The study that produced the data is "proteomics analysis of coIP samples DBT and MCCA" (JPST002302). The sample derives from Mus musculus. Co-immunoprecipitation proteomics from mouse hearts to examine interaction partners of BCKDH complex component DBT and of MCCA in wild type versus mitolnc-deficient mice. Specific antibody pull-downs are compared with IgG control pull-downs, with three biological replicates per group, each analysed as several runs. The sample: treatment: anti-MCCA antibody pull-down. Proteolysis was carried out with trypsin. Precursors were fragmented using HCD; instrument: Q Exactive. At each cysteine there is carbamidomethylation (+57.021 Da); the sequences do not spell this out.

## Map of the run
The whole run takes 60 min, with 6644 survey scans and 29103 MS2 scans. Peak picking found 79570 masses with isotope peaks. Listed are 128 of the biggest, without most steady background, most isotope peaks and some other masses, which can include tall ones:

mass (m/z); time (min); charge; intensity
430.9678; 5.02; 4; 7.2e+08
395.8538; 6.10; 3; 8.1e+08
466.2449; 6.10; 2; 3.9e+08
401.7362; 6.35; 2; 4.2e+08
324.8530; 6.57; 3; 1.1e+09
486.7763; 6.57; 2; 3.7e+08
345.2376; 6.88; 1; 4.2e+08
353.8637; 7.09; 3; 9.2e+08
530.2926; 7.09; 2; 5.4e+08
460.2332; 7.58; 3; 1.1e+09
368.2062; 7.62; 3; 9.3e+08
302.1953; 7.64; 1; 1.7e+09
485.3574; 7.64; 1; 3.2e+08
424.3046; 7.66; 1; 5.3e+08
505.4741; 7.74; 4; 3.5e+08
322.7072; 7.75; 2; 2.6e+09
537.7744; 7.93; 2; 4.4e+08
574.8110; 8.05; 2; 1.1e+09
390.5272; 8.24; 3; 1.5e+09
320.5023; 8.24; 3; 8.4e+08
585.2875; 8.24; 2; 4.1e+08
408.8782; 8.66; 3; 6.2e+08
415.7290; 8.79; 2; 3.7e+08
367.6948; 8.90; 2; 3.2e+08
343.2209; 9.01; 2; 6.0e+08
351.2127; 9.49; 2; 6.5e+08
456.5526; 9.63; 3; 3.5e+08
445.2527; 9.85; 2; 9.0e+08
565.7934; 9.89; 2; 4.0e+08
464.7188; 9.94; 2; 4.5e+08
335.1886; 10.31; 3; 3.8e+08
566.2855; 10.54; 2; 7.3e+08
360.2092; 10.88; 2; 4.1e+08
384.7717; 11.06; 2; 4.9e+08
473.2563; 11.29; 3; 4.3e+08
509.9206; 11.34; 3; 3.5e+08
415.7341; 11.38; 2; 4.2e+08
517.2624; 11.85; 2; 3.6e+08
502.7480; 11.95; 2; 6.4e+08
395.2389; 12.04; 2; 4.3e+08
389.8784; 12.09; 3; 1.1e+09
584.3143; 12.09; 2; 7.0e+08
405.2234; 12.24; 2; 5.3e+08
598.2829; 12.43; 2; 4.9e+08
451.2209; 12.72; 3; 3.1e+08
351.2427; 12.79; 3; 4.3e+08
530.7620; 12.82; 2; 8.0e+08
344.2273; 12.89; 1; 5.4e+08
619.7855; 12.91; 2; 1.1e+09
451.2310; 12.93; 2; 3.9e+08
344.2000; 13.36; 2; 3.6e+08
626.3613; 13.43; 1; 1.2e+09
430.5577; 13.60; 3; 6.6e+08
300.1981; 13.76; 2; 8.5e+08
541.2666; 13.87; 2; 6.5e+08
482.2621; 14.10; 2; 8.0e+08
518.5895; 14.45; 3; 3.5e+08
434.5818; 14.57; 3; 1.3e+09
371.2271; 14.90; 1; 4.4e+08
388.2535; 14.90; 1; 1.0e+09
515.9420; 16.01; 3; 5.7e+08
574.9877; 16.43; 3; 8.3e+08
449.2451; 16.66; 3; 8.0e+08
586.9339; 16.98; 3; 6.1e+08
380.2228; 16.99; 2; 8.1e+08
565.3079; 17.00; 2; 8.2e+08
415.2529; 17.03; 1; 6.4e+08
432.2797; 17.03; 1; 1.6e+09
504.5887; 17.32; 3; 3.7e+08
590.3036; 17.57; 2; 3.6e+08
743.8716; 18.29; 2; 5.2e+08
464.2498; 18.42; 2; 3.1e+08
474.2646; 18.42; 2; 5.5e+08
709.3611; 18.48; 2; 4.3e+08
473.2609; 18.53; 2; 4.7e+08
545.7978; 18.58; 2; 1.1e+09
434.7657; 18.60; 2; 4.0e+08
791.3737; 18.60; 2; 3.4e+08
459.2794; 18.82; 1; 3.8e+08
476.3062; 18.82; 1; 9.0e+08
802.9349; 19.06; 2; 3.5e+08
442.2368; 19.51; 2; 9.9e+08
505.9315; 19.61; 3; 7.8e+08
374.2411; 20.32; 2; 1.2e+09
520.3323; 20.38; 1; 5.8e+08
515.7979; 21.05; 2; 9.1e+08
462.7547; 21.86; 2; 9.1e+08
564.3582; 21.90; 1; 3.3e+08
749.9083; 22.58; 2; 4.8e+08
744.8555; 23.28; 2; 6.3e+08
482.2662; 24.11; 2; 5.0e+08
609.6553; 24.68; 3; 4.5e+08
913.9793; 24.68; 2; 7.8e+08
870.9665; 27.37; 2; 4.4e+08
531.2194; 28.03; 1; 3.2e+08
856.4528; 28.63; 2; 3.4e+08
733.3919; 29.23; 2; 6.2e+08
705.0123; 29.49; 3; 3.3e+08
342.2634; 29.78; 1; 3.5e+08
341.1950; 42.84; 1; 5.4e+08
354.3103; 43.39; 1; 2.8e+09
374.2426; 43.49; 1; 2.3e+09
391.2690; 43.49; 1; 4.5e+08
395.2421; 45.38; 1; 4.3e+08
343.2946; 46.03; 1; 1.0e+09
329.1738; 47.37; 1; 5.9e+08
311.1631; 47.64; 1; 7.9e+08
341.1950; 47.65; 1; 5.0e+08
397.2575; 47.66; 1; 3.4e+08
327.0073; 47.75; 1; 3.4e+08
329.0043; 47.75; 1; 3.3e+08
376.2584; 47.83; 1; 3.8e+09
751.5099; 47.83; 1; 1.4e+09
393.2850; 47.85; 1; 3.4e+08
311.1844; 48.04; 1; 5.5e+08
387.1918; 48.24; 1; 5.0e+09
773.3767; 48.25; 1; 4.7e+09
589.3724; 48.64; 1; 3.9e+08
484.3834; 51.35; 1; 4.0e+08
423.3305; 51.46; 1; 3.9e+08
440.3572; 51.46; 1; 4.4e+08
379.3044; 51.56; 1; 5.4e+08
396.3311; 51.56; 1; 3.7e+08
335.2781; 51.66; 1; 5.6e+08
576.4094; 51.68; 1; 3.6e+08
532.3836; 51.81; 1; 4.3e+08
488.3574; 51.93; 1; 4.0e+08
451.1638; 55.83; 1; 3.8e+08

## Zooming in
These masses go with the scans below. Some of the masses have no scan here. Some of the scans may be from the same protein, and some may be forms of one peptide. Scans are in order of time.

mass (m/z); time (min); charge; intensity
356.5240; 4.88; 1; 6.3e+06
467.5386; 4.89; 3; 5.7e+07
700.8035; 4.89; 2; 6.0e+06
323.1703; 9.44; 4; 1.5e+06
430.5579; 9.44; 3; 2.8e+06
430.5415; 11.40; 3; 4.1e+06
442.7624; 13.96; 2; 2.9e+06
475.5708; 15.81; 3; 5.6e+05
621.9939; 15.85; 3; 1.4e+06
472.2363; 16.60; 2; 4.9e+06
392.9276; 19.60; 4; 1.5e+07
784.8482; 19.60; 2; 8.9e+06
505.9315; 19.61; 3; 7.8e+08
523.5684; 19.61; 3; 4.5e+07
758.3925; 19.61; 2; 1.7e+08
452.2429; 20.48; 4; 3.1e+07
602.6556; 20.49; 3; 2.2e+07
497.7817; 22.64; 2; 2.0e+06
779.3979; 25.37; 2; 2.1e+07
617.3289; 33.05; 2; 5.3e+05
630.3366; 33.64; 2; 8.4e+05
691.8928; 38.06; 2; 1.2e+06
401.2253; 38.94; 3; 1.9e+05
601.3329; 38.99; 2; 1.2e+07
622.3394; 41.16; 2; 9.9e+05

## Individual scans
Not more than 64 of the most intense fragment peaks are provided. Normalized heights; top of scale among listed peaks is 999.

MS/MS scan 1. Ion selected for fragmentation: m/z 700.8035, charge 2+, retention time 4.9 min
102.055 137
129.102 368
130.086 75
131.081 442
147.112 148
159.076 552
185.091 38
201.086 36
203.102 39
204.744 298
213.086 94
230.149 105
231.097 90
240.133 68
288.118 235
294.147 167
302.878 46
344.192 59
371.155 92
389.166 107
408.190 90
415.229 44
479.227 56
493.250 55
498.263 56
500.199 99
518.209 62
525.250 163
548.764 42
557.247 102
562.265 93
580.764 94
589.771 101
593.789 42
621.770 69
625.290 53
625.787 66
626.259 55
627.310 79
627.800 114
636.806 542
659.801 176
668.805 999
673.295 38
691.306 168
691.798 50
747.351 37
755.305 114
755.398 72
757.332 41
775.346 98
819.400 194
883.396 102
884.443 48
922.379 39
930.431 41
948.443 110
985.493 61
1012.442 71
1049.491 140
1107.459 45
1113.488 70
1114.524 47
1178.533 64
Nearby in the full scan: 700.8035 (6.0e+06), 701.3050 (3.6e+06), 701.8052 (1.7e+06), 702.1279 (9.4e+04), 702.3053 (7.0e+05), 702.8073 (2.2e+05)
Annotation: 147.112 y1 +K, 294.147 y2 +M[Oxidation], 408.190 y3 +N, 479.227 y4 +A, 626.259 y5 +M[Oxidation], 755.305 y6 +E, 883.396 y7 +K, 1012.442 y8 +E, 1113.488 y9 +T, 557.247 y9 2+, 621.770 y10 2+ +E, 159.076 b2 +SA, 288.118 b3 +E, 389.166 b4 +T, 518.209 b5 +E, 775.346 b7 +KE, 922.379 b8 +M[Oxidation], 1107.459 b10 +AN, 129.102 y1-H2O, 130.086 y1-NH3, 230.149 y2-CH4SO, 344.192 y3-CH4SO, 415.229 y4-CH4SO, 562.265 y5-CH4SO, 691.306 y6-CH4SO, 819.400 y7-CH4SO, 948.443 y8-CH4SO, 1049.491 y9-CH4SO, 525.250 y9-CH4SO 2+, 1178.533 y10-CH4SO, 589.771 y10-CH4SO 2+, 371.155 b4-H2O, 500.199 b5-H2O, 757.332 b7-H2O, 131.081 a2, 747.351 a7, 668.805 precursor-CH4SO 2+, 691.798 precursor-H2O 2+, 102.055 imm(E)
Call: SAETEKEM[Oxidation]ANM[Oxidation]K
Match confidence: 0.99
Source protein: Myosin-6 (Myh6, Q02566) (or a close relative)

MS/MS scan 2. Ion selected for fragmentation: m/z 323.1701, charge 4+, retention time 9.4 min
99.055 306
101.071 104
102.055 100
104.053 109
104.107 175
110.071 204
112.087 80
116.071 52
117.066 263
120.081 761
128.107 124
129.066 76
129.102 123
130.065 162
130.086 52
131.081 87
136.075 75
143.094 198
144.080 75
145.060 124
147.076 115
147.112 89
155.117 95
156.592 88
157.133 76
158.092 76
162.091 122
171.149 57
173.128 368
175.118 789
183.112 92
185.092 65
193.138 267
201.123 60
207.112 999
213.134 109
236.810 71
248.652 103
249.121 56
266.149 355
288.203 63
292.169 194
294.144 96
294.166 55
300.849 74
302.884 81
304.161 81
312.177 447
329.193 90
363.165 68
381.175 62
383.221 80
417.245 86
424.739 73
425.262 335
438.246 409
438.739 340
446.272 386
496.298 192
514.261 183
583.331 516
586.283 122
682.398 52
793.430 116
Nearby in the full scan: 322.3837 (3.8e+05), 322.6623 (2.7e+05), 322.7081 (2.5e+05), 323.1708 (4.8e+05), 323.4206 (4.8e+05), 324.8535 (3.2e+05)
Annotation: 175.118 y1 +R, 312.177 y2 +H, 156.592 y2 2+, 425.262 y3 +L, 213.134 y3 2+, 496.298 y4 +A, 248.652 y4 2+, 583.331 y5 +S, 292.169 y5 2+, 682.398 y6 +V, 145.060 b2 +GS, 158.092 y1-NH3, 294.166 y2-H2O, 383.221 y7-H2O 2+, 117.066 a2, 363.165 internal SFQ, 101.071 imm(Q), 110.071 imm(H), 112.087 imm(R-NH3), 120.081 imm(F)
Call: GSSFQTVSALHR
Match confidence: 0.99
Source protein: Myosin-6 (Myh6, Q02566) (or a close relative)

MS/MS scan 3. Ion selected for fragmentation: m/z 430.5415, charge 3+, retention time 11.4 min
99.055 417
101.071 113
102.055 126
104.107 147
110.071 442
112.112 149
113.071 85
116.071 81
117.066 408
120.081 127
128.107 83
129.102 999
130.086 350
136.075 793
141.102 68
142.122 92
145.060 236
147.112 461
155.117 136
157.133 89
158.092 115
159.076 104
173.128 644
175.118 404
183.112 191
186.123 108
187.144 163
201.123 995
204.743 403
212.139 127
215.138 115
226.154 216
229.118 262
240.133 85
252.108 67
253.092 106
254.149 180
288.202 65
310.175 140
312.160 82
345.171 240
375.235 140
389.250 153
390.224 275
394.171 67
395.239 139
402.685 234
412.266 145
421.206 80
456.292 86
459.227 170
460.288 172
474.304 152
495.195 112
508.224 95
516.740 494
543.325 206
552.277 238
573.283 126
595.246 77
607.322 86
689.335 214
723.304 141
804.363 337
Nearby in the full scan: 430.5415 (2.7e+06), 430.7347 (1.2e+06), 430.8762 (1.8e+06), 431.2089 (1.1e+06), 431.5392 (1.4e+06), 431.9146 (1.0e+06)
Annotation: 147.112 y1 +K, 310.175 y2 +Y, 552.277 y4 +NQ, 689.335 y5 +H, 345.171 y5 2+, 804.363 y6 +D, 402.685 y6 2+, 459.227 y7 2+ +I, 516.740 y8 2+ +D, 573.283 y9 2+ +L, 145.060 b2 +GS, 129.102 y1-H2O, 130.086 y1-NH3, 421.206 y3-NH3, 394.171 y6-NH3 2+, 508.224 y8-NH3 2+, 240.133 b3-H2O, 117.066 a2, 495.195 internal DHNQ, 101.071 imm(Q), 110.071 imm(H), 136.075 imm(Y)
Call: GSLDIDHNQYK
Match confidence: 0.99
Source protein: Myosin-6 (Myh6, Q02566) (or a close relative)

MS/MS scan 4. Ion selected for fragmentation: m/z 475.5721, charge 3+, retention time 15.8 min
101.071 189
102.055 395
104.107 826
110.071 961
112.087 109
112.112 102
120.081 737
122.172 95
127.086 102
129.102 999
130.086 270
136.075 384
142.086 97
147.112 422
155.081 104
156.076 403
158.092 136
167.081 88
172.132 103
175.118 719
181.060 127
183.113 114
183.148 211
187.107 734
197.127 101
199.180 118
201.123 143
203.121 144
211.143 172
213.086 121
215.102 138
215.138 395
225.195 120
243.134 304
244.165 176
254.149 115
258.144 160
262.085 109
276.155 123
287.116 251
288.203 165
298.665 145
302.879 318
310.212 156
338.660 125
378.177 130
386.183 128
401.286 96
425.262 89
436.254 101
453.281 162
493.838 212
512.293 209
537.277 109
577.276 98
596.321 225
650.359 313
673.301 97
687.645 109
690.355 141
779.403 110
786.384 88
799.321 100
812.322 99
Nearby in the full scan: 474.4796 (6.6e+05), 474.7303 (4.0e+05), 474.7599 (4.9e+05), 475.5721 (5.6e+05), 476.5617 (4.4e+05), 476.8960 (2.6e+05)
Annotation: 156.076 y1 +H, 287.116 y2 +M, 386.183 y3 +V, 596.321 y5 +PL, 298.665 y5 2+, 453.281 b5, 183.113 b2-NH3, 436.254 b5-NH3, 110.071 imm(H)
Call: KAPGVM[Oxidation]DNPLVMH
Match confidence: 0.85
Source protein: Myosin-6 (Myh6, Q02566)

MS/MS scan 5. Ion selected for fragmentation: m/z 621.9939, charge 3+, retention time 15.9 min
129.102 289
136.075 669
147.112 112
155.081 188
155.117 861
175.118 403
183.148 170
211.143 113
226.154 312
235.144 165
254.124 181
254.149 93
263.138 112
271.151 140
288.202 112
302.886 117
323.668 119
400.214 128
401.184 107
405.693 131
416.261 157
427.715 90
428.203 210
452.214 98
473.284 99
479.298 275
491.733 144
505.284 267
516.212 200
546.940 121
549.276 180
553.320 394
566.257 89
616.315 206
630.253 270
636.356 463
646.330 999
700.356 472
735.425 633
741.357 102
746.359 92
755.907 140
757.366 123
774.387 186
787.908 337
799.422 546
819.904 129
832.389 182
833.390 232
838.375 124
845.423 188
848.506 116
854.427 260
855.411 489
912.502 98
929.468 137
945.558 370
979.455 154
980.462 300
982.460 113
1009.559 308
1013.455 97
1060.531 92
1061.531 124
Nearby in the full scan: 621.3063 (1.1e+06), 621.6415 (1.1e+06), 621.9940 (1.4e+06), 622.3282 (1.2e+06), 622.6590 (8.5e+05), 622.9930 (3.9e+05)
Annotation: no ion series assigned
Call: not identified

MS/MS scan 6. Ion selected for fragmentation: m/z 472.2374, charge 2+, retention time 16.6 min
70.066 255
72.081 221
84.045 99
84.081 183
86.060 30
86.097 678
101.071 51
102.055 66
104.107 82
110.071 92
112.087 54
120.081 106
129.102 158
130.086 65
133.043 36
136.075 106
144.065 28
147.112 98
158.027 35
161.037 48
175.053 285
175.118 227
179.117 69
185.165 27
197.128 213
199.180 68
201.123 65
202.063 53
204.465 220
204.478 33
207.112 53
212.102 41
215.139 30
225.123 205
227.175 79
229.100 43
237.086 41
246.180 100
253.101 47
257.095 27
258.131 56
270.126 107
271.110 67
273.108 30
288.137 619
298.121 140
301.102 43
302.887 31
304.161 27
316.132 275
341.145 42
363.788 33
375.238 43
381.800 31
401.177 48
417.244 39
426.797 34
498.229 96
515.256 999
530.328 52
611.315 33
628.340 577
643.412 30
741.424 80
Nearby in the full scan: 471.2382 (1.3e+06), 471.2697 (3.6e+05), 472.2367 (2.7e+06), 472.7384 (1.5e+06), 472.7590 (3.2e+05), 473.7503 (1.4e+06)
Annotation: 175.118 y1 +R, 304.161 y2 +E, 515.256 y4 +PN, 258.131 y4 2+, 628.340 y5 +I, 741.424 y6 +I, 316.132 b2 +[Acetyl]-CI, 401.177 y3-NH3, 498.229 y4-NH3, 611.315 y5-NH3, 298.121 b2-H2O, 175.053 a1, 288.137 a2, 199.180 internal II-CO, 212.102 internal PN, 227.175 internal II, 341.145 internal PNE, 70.066 imm(P), 84.045 imm(E-H2O), 86.097 imm(L/I), 102.055 imm(E), 112.087 imm(R-NH3), 133.043 imm(C(cam))
Call: [Acetyl]-CIIPNER
Match confidence: 0.90
Source protein: Myosin-6 (Myh6, Q02566)

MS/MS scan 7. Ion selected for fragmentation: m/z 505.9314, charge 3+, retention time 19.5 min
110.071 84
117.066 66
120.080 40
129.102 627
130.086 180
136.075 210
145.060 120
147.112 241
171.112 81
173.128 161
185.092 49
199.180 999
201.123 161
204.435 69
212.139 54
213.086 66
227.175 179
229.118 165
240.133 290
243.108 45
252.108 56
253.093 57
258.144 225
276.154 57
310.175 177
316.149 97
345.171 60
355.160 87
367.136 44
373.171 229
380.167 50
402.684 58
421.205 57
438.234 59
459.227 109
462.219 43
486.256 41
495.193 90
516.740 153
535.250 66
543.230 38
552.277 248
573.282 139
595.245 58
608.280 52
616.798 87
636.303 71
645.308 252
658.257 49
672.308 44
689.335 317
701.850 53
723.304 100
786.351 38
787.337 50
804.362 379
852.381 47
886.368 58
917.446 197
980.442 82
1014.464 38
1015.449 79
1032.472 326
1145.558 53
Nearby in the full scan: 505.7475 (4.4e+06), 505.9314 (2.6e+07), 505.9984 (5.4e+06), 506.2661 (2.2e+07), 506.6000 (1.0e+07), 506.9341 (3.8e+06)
Compared with scan 3, this peptide measures about 226.17 Da heavier. Shared peaks include that scan's y4, y5, y5 2+, y6, y6 2+, y7 2+, y8 2+ and y9 2+.
Annotation: 147.112 y1 +K, 310.175 y2 +Y, 438.234 y3 +Q, 552.277 y4 +N, 689.335 y5 +H, 345.171 y5 2+, 804.362 y6 +D, 402.684 y6 2+, 917.446 y7 +I, 459.227 y7 2+, 1032.472 y8 +D, 516.740 y8 2+, 1145.558 y9 +L, 573.282 y9 2+, 616.798 y10 2+ +S, 645.308 y11 2+ +G, 701.850 y12 2+ +L, 227.175 b2 +LL, 129.102 y1-H2O, 130.086 y1-NH3, 421.205 y3-NH3, 535.250 y4-NH3, 672.308 y5-NH3, 786.351 y6-H2O, 787.337 y6-NH3, 1014.464 y8-H2O, 1015.449 y8-NH3, 608.280 y10-NH3 2+, 636.303 y11-H2O 2+, 199.180 a2, 117.066 internal GS-CO, 145.060 internal GS, 171.112 internal LG, 173.128 internal SL-CO, 201.123 internal SL, 229.118 internal LD, 240.133 internal LGS-H2O, 243.108 internal NQ, 252.108 internal HN, 253.093 internal DH, 258.144 internal LGS, 316.149 internal SLD, 367.136 internal DHN, 373.171 internal GSLD, 380.167 internal HNQ, 495.193 internal DHNQ, 543.230 internal HNQY, 110.071 imm(H), 136.075 imm(Y)
Call: LLGSLDIDHNQYK
Match confidence: 0.99
Source protein: Myosin-6 (Myh6, Q02566) (or a close relative)

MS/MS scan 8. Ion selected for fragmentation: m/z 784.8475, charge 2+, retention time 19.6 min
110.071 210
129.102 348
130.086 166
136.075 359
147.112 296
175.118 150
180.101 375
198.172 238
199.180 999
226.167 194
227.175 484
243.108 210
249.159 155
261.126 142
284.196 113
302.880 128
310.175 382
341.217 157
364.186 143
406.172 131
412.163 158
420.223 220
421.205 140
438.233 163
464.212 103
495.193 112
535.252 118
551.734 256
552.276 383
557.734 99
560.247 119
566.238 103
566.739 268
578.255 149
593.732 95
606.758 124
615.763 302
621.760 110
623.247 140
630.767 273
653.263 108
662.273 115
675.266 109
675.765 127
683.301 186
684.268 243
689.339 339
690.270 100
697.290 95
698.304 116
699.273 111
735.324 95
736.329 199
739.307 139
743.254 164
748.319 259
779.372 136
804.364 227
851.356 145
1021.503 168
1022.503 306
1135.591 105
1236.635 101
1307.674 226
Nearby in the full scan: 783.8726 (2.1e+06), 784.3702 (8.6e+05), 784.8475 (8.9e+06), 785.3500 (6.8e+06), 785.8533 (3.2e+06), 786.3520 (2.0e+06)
Against scan 7, the neutral mass is about 52.91 Da heavier. Shared peaks include scan 7's b2, y1, y2, y3, y4, y5 and y6.
Annotation: 147.112 y1 +K, 310.175 y2 +Y, 438.233 y3 +Q, 552.276 y4 +N, 689.339 y5 +H, 804.364 y6 +D, 227.175 b2 +LL, 284.196 b3 +G, 566.238 b10 2+, 129.102 y1-H2O, 130.086 y1-NH3, 420.223 y3-H2O, 421.205 y3-NH3, 535.252 y4-NH3, 199.180 a2, 406.172 internal NQY, 495.193 internal DHNQ, 110.071 imm(H), 136.075 imm(Y)
Call: LLGSLDIDHNQYK with an iron(III) ion in place of three protons (+52.911 Da) (unlocalised)
Match confidence: 0.90
Source protein: Myosin-6 (Myh6, Q02566) (or a close relative)

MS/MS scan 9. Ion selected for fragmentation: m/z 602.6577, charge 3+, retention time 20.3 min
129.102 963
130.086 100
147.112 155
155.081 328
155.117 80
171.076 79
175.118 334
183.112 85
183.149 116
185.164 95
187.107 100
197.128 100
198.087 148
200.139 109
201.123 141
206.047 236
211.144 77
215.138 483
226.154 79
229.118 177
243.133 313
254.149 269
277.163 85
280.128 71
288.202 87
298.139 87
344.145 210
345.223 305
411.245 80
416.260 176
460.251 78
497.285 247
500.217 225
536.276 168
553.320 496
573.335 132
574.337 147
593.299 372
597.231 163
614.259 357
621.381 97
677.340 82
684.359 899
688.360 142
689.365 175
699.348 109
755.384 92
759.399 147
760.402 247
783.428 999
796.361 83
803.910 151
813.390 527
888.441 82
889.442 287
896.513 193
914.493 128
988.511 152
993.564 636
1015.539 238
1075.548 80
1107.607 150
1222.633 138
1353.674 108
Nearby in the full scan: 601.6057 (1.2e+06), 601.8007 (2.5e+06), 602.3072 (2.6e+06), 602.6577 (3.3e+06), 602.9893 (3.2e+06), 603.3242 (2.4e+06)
Annotation: 175.118 y1 +R, 288.202 y2 +L, 416.260 y3 +Q, 553.320 y4 +H, 277.163 y4 2+, 684.359 y5 +M, 783.428 y6 +V, 896.513 y7 +L, 993.564 y8 +P, 497.285 y8 2+, 1107.607 y9 +N, 1222.633 y10 +D, 1353.674 y11 +M, 677.340 y11 2+, 755.384 y13 2+ +GV, 803.910 y14 2+ +P, 536.276 y14 3+, 200.139 b2 +KA, 699.348 b7, 813.390 b8 +N, 183.112 b2-NH3, 796.361 b8-NH3, 155.081 internal PG, 183.149 internal PL-CO, 211.144 internal PL, 254.149 internal PGV, 500.217 internal PGVMD, 614.259 internal PGVMDN
Call: KAPGVMDNPLVMHQLR
Match confidence: 0.99
Source protein: Myosin-6 (Myh6, Q02566)

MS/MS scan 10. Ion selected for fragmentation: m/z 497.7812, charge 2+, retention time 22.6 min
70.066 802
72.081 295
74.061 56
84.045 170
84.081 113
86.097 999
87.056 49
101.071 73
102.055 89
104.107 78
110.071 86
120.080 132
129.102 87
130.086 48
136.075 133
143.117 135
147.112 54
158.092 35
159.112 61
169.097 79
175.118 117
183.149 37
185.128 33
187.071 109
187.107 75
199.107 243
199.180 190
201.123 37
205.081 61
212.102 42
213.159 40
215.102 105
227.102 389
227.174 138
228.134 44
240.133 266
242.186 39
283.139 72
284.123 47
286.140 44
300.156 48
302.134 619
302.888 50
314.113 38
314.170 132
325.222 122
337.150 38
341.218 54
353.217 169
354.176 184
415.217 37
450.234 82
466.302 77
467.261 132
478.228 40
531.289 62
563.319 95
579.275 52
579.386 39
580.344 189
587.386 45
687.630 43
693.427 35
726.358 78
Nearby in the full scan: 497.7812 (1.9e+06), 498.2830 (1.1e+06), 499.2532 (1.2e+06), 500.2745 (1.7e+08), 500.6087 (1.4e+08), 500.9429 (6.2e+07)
Annotation: 205.081 y2 +EG, 302.134 y3 +P, 415.217 y4 +I, 227.174 b2 +IL, 341.218 b3 +N, 580.344 b6 +PAA, 693.427 b7 +I, 187.071 y2-H2O, 284.123 y3-H2O, 563.319 b6-NH3, 199.180 a2, 169.097 internal PA, 185.128 internal AI, 199.107 internal PE-CO, 212.102 internal NP, 227.102 internal PE, 228.134 internal LN, 240.133 internal PAA, 283.139 internal NPA, 353.217 internal PAAI, 354.176 internal NPAA, 70.066 imm(P), 84.045 imm(E-H2O), 86.097 imm(L/I), 87.056 imm(N), 102.055 imm(E)
Call: ILNPAAIPEG
Match confidence: 0.99
Source protein: Myosin-6 (Myh6, Q02566) (or a close relative)

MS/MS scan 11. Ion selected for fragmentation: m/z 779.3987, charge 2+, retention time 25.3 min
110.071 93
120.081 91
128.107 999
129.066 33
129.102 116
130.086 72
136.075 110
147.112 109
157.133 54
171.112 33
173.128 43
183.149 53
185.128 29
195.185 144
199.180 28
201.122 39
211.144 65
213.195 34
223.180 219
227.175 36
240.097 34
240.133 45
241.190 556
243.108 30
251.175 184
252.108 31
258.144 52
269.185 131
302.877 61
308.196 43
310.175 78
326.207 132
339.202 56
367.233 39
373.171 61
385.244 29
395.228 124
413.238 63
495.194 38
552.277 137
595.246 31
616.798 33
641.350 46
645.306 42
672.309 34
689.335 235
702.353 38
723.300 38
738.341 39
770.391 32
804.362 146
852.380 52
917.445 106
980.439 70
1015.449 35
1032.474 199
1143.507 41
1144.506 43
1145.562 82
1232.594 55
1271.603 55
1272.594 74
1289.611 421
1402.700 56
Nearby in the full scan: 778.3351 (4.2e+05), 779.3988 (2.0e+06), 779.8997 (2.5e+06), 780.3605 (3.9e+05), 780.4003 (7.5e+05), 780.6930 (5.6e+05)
Compared with scan 7, this peptide measures about 42.01 Da heavier. Recurring here: scan 7's y4, y5, y6, y7, y8, y9, y10 2+ and y11 2+. Moved by the same mass: scan 7's b2 to 269.185.
Annotation: 147.112 y1 +K, 310.175 y2 +Y, 552.277 y4 +NQ, 689.335 y5 +H, 804.362 y6 +D, 917.445 y7 +I, 1032.474 y8 +D, 1145.562 y9 +L, 1232.594 y10 +S, 616.798 y10 2+, 1289.611 y11 +G, 645.306 y11 2+, 1402.700 y12 +L, 269.185 b2 +[Acetyl]-LL, 326.207 b3 +G, 413.238 b4 +S, 641.350 b6 +LD, 129.102 y1-H2O, 130.086 y1-NH3, 672.309 y5-NH3, 1015.449 y8-NH3, 1271.603 y11-H2O, 1272.594 y11-NH3, 251.175 b2-H2O, 308.196 b3-H2O, 395.228 b4-H2O, 128.107 a1, 241.190 a2, 385.244 a4, 770.391 precursor-H2O 2+, 171.112 internal LG, 173.128 internal SL-CO, 201.122 internal SL, 240.133 internal LGS-H2O, 243.108 internal NQ, 252.108 internal HN, 258.144 internal LGS, 373.171 internal GSLD, 495.194 internal DHNQ, 110.071 imm(H), 136.075 imm(Y)
Call: [Acetyl]-LLGSLDIDHNQYK
Match confidence: 0.75
Source protein: Myosin-6 (Myh6, Q02566) (or a close relative), if the peptide is right

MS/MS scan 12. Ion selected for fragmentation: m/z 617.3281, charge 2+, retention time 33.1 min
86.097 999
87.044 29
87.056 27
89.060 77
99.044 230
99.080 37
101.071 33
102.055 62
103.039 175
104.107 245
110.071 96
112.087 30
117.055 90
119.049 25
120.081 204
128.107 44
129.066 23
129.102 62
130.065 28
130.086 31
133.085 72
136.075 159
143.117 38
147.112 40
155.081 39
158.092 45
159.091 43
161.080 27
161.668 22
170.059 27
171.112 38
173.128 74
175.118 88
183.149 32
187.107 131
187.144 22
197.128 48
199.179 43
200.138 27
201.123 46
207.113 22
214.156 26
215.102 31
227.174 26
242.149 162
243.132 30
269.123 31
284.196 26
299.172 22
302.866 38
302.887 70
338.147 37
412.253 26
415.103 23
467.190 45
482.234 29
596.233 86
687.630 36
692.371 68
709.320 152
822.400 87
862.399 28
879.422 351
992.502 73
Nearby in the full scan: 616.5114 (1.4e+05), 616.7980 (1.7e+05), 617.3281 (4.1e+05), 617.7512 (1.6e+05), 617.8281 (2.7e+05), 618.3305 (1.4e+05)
Annotation: 175.118 y1 +R, 338.147 y2 +M[Dioxidation], 467.190 y3 +E, 596.233 y4 +E, 709.320 y5 +L, 822.400 y6 +L, 879.422 y7 +G, 992.502 y8 +L, 129.066 b2 +AG, 242.149 b3 +L, 412.253 b5 +LG, 158.092 y1-NH3, 862.399 y7-NH3, 101.071 a2, 214.156 a3, 143.117 internal GL-CO, 171.112 internal GL, 199.179 internal LL-CO, 227.174 internal LL, 243.132 internal LE, 284.196 internal GLL, 86.097 imm(L/I), 102.055 imm(E), 112.087 imm(R-NH3)
Call: AGLLGLLEEM[Dioxidation]R
Match confidence: 0.90
Source protein: Myosin-6 (Myh6, Q02566) (or a close relative)

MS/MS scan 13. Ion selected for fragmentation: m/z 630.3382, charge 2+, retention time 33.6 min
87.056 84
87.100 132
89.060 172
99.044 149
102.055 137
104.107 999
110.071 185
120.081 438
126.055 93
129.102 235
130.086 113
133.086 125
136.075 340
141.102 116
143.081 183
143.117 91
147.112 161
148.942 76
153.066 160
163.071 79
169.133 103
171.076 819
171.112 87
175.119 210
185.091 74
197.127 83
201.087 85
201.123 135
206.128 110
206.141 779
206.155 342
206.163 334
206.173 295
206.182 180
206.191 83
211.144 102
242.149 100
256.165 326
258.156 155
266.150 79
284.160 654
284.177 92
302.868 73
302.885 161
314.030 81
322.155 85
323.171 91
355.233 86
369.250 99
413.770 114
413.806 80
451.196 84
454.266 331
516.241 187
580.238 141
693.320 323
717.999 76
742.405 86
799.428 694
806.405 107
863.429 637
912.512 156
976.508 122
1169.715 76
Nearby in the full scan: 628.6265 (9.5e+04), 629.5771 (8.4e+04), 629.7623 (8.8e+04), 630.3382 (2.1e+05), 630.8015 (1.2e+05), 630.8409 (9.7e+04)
Annotation: 175.119 y1 +R, 322.155 y2 +M[Oxidation], 451.196 y3 +E, 580.238 y4 +E, 693.320 y5 +L, 806.405 y6 +L, 863.429 y7 +G, 976.508 y8 +L, 171.076 b2 +[Acetyl]-AG, 284.160 b3 +L, 454.266 b5 +LG, 258.156 y2-CH4SO, 516.241 y4-CH4SO, 742.405 y6-CH4SO, 799.428 y7-CH4SO, 912.512 y8-CH4SO, 153.066 b2-H2O, 266.150 b3-H2O, 143.081 a2, 256.165 a3, 102.055 imm(E)
Call: [Acetyl]-AGLLGLLEEM[Oxidation]R
Match confidence: 0.85
Source protein: Myosin-6 (Myh6, Q02566) (or a close relative)

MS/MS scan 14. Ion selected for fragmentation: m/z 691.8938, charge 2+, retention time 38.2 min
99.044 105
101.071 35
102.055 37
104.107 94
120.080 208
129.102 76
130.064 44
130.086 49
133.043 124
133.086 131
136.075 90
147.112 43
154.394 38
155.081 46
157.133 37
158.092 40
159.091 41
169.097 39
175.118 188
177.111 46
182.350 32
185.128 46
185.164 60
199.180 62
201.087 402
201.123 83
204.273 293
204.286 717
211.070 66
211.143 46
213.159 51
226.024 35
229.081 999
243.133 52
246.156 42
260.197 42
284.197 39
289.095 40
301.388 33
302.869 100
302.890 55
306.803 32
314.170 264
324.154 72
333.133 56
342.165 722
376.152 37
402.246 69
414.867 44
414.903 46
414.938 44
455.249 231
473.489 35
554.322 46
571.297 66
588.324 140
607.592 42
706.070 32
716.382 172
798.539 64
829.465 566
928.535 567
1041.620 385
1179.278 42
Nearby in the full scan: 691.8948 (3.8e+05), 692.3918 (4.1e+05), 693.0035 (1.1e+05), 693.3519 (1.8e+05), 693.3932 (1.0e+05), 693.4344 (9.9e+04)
Annotation: 175.118 y1 +R, 402.246 y3 +NI, 588.324 y4 +W, 716.382 y5 +Q, 829.465 y6 +I, 928.535 y7 +V, 1041.620 y8 +L, 229.081 b2 +[Acetyl]-DA, 342.165 b3 +L, 455.249 b4 +L, 554.322 b5 +V, 158.092 y1-NH3, 571.297 y4-NH3, 211.070 b2-H2O, 324.154 b3-H2O, 201.087 a2, 314.170 a3, 157.133 internal AL-CO, 185.128 internal AL, 185.164 internal LV-CO, 213.159 internal LV, 101.071 imm(Q), 159.091 imm(W)
Call: [Acetyl]-DALLVIQWNIR
Match confidence: 0.65
Source protein: Myosin-6 (Myh6, Q02566), if the peptide is right

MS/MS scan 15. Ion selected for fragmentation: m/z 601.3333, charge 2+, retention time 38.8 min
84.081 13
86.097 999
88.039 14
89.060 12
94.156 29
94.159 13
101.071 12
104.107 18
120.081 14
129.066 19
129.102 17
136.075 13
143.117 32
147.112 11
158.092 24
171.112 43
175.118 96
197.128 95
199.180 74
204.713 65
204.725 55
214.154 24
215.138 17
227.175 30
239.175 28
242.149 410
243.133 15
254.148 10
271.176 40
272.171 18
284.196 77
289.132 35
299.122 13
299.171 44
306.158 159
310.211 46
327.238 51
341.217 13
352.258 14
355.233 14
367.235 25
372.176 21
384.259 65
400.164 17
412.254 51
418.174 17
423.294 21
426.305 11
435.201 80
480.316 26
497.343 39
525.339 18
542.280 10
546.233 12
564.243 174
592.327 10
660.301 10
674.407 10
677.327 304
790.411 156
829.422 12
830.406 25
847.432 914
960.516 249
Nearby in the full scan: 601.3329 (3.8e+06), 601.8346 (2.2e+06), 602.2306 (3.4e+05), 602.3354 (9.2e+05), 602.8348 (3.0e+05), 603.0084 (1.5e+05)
Compared with scan 12, the neutral mass is about 31.99 Da lighter. Shared peaks include that scan's b2, b3, b5 and y1. Shifted by that mass: scan 12's y2 to 306.158, y3 to 435.201, y4 to 564.243, y5 to 677.327, y6 to 790.411.
Annotation: 175.118 y1 +R, 306.158 y2 +M, 435.201 y3 +E, 564.243 y4 +E, 677.327 y5 +L, 790.411 y6 +L, 847.432 y7 +G, 960.516 y8 +L, 129.066 b2 +AG, 242.149 b3 +L, 355.233 b4 +L, 412.254 b5 +G, 525.339 b6 +L, 158.092 y1-NH3, 289.132 y2-NH3, 418.174 y3-NH3, 546.233 y4-H2O, 660.301 y5-NH3, 829.422 y7-H2O, 830.406 y7-NH3, 101.071 a2, 214.154 a3, 327.238 a4, 384.259 a5, 497.343 a6, 592.327 precursor-H2O 2+, 143.117 internal GL-CO, 171.112 internal GL, 199.180 internal LL-CO, 215.138 internal LE-CO, 227.175 internal LL, 243.133 internal LE, 284.196 internal GLL, 341.217 internal GLLG, 372.176 internal LEE, 86.097 imm(L/I)
Call: AGLLGLLEEMR
Match confidence: 0.99
Source protein: Myosin-6 (Myh6, Q02566) (or a close relative)

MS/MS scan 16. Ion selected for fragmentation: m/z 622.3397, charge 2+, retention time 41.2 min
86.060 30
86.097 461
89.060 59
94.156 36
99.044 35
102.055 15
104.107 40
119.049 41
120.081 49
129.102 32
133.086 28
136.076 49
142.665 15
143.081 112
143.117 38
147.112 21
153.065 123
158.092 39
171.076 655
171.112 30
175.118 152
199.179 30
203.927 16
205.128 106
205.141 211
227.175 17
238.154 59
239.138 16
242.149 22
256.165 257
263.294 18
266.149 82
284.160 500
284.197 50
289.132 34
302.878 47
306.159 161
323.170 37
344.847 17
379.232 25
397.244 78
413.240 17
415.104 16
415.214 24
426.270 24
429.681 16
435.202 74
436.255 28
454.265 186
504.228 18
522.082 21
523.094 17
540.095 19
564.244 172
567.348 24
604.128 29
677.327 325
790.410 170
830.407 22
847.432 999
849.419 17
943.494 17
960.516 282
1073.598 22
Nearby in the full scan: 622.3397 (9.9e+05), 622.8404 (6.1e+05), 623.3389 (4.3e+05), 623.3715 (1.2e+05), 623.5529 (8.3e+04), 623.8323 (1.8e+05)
Against scan 13, this peptide measures about 16.00 Da lighter. The peaks in common include that scan's b2, b3, b5 and y1. Moved by the same mass: that scan's y2 to 306.159, y3 to 435.202, y4 to 564.244, y5 to 677.327, y6 to 790.410.
Annotation: 175.118 y1 +R, 306.159 y2 +M, 435.202 y3 +E, 564.244 y4 +E, 677.327 y5 +L, 790.410 y6 +L, 847.432 y7 +G, 960.516 y8 +L, 1073.598 y9 +L, 171.076 b2 +[Acetyl]-AG, 284.160 b3 +L, 397.244 b4 +L, 454.265 b5 +G, 567.348 b6 +L, 158.092 y1-NH3, 289.132 y2-NH3, 830.407 y7-NH3, 415.214 y7-H2O 2+, 943.494 y8-NH3, 153.065 b2-H2O, 266.149 b3-H2O, 379.232 b4-H2O, 436.255 b5-H2O, 86.060 a1, 143.081 a2, 256.165 a3, 426.270 a5, 143.117 internal GL-CO, 171.112 internal GL, 199.179 internal LL-CO, 227.175 internal LL, 284.197 internal GLL, 413.240 internal GLLE, 86.097 imm(L/I), 102.055 imm(E)
Call: [Acetyl]-AGLLGLLEEMR
Match confidence: 0.80
Source protein: Myosin-6 (Myh6, Q02566) (or a close relative), if the peptide is right

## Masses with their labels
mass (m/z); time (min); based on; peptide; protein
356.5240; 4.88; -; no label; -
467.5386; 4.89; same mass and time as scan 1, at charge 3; SAETEKEM[Oxidation]ANM[Oxidation]K; Myh6 (or a close relative)
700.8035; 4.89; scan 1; SAETEKEM[Oxidation]ANM[Oxidation]K; Myh6 (or a close relative)
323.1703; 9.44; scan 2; GSSFQTVSALHR; Myh6 (or a close relative)
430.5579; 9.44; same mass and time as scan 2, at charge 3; GSSFQTVSALHR; Myh6 (or a close relative)
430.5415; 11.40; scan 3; GSLDIDHNQYK; Myh6 (or a close relative)
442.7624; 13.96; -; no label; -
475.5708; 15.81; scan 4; KAPGVM[Oxidation]DNPLVMH; Myh6
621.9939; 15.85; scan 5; no label; -
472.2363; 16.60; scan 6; [Acetyl]-CIIPNER; Myh6
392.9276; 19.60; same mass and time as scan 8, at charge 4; LLGSLDIDHNQYK plus an iron(III) ion in place of three protons (+52.911 Da), site not determined; Myh6 (or a close relative)
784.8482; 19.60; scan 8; LLGSLDIDHNQYK + an iron(III) ion in place of three protons (+52.911 Da) (site open); Myh6 (or a close relative)
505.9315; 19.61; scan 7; LLGSLDIDHNQYK; Myh6 (or a close relative)
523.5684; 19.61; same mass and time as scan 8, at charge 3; LLGSLDIDHNQYK, carrying an iron(III) ion in place of three protons (+52.911 Da) at an undetermined site; Myh6 (or a close relative)
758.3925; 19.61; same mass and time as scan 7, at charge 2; LLGSLDIDHNQYK; Myh6 (or a close relative)
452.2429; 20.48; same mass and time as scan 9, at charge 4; KAPGVMDNPLVMHQLR; Myh6
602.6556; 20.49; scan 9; KAPGVMDNPLVMHQLR; Myh6
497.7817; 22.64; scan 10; ILNPAAIPEG; Myh6 (or a close relative)
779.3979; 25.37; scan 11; [Acetyl]-LLGSLDIDHNQYK (uncertain); Myh6 (or a close relative), if the peptide is right
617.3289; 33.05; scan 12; AGLLGLLEEM[Dioxidation]R; Myh6 (or a close relative)
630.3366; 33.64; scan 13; [Acetyl]-AGLLGLLEEM[Oxidation]R; Myh6 (or a close relative)
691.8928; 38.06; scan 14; [Acetyl]-DALLVIQWNIR (uncertain); Myh6, if the peptide is right
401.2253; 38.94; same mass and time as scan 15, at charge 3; AGLLGLLEEMR; Myh6 (or a close relative)
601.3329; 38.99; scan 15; AGLLGLLEEMR; Myh6 (or a close relative)
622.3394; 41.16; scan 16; [Acetyl]-AGLLGLLEEMR (uncertain); Myh6 (or a close relative), if the peptide is right

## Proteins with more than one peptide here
- Scans 1, 2, 3, 4, 6, 7, 8, 9, 10, 12, 13 and 15: 9 peptides of Myosin-6 (Myh6, Q02566). These scans cover residues 643-654, 674-696, 726-735, 747-759, 769-779 and 844-855 of its 1938 residues. 6 of the peptides could also come from a close relative. Scans 11, 14 and 16 may belong here too.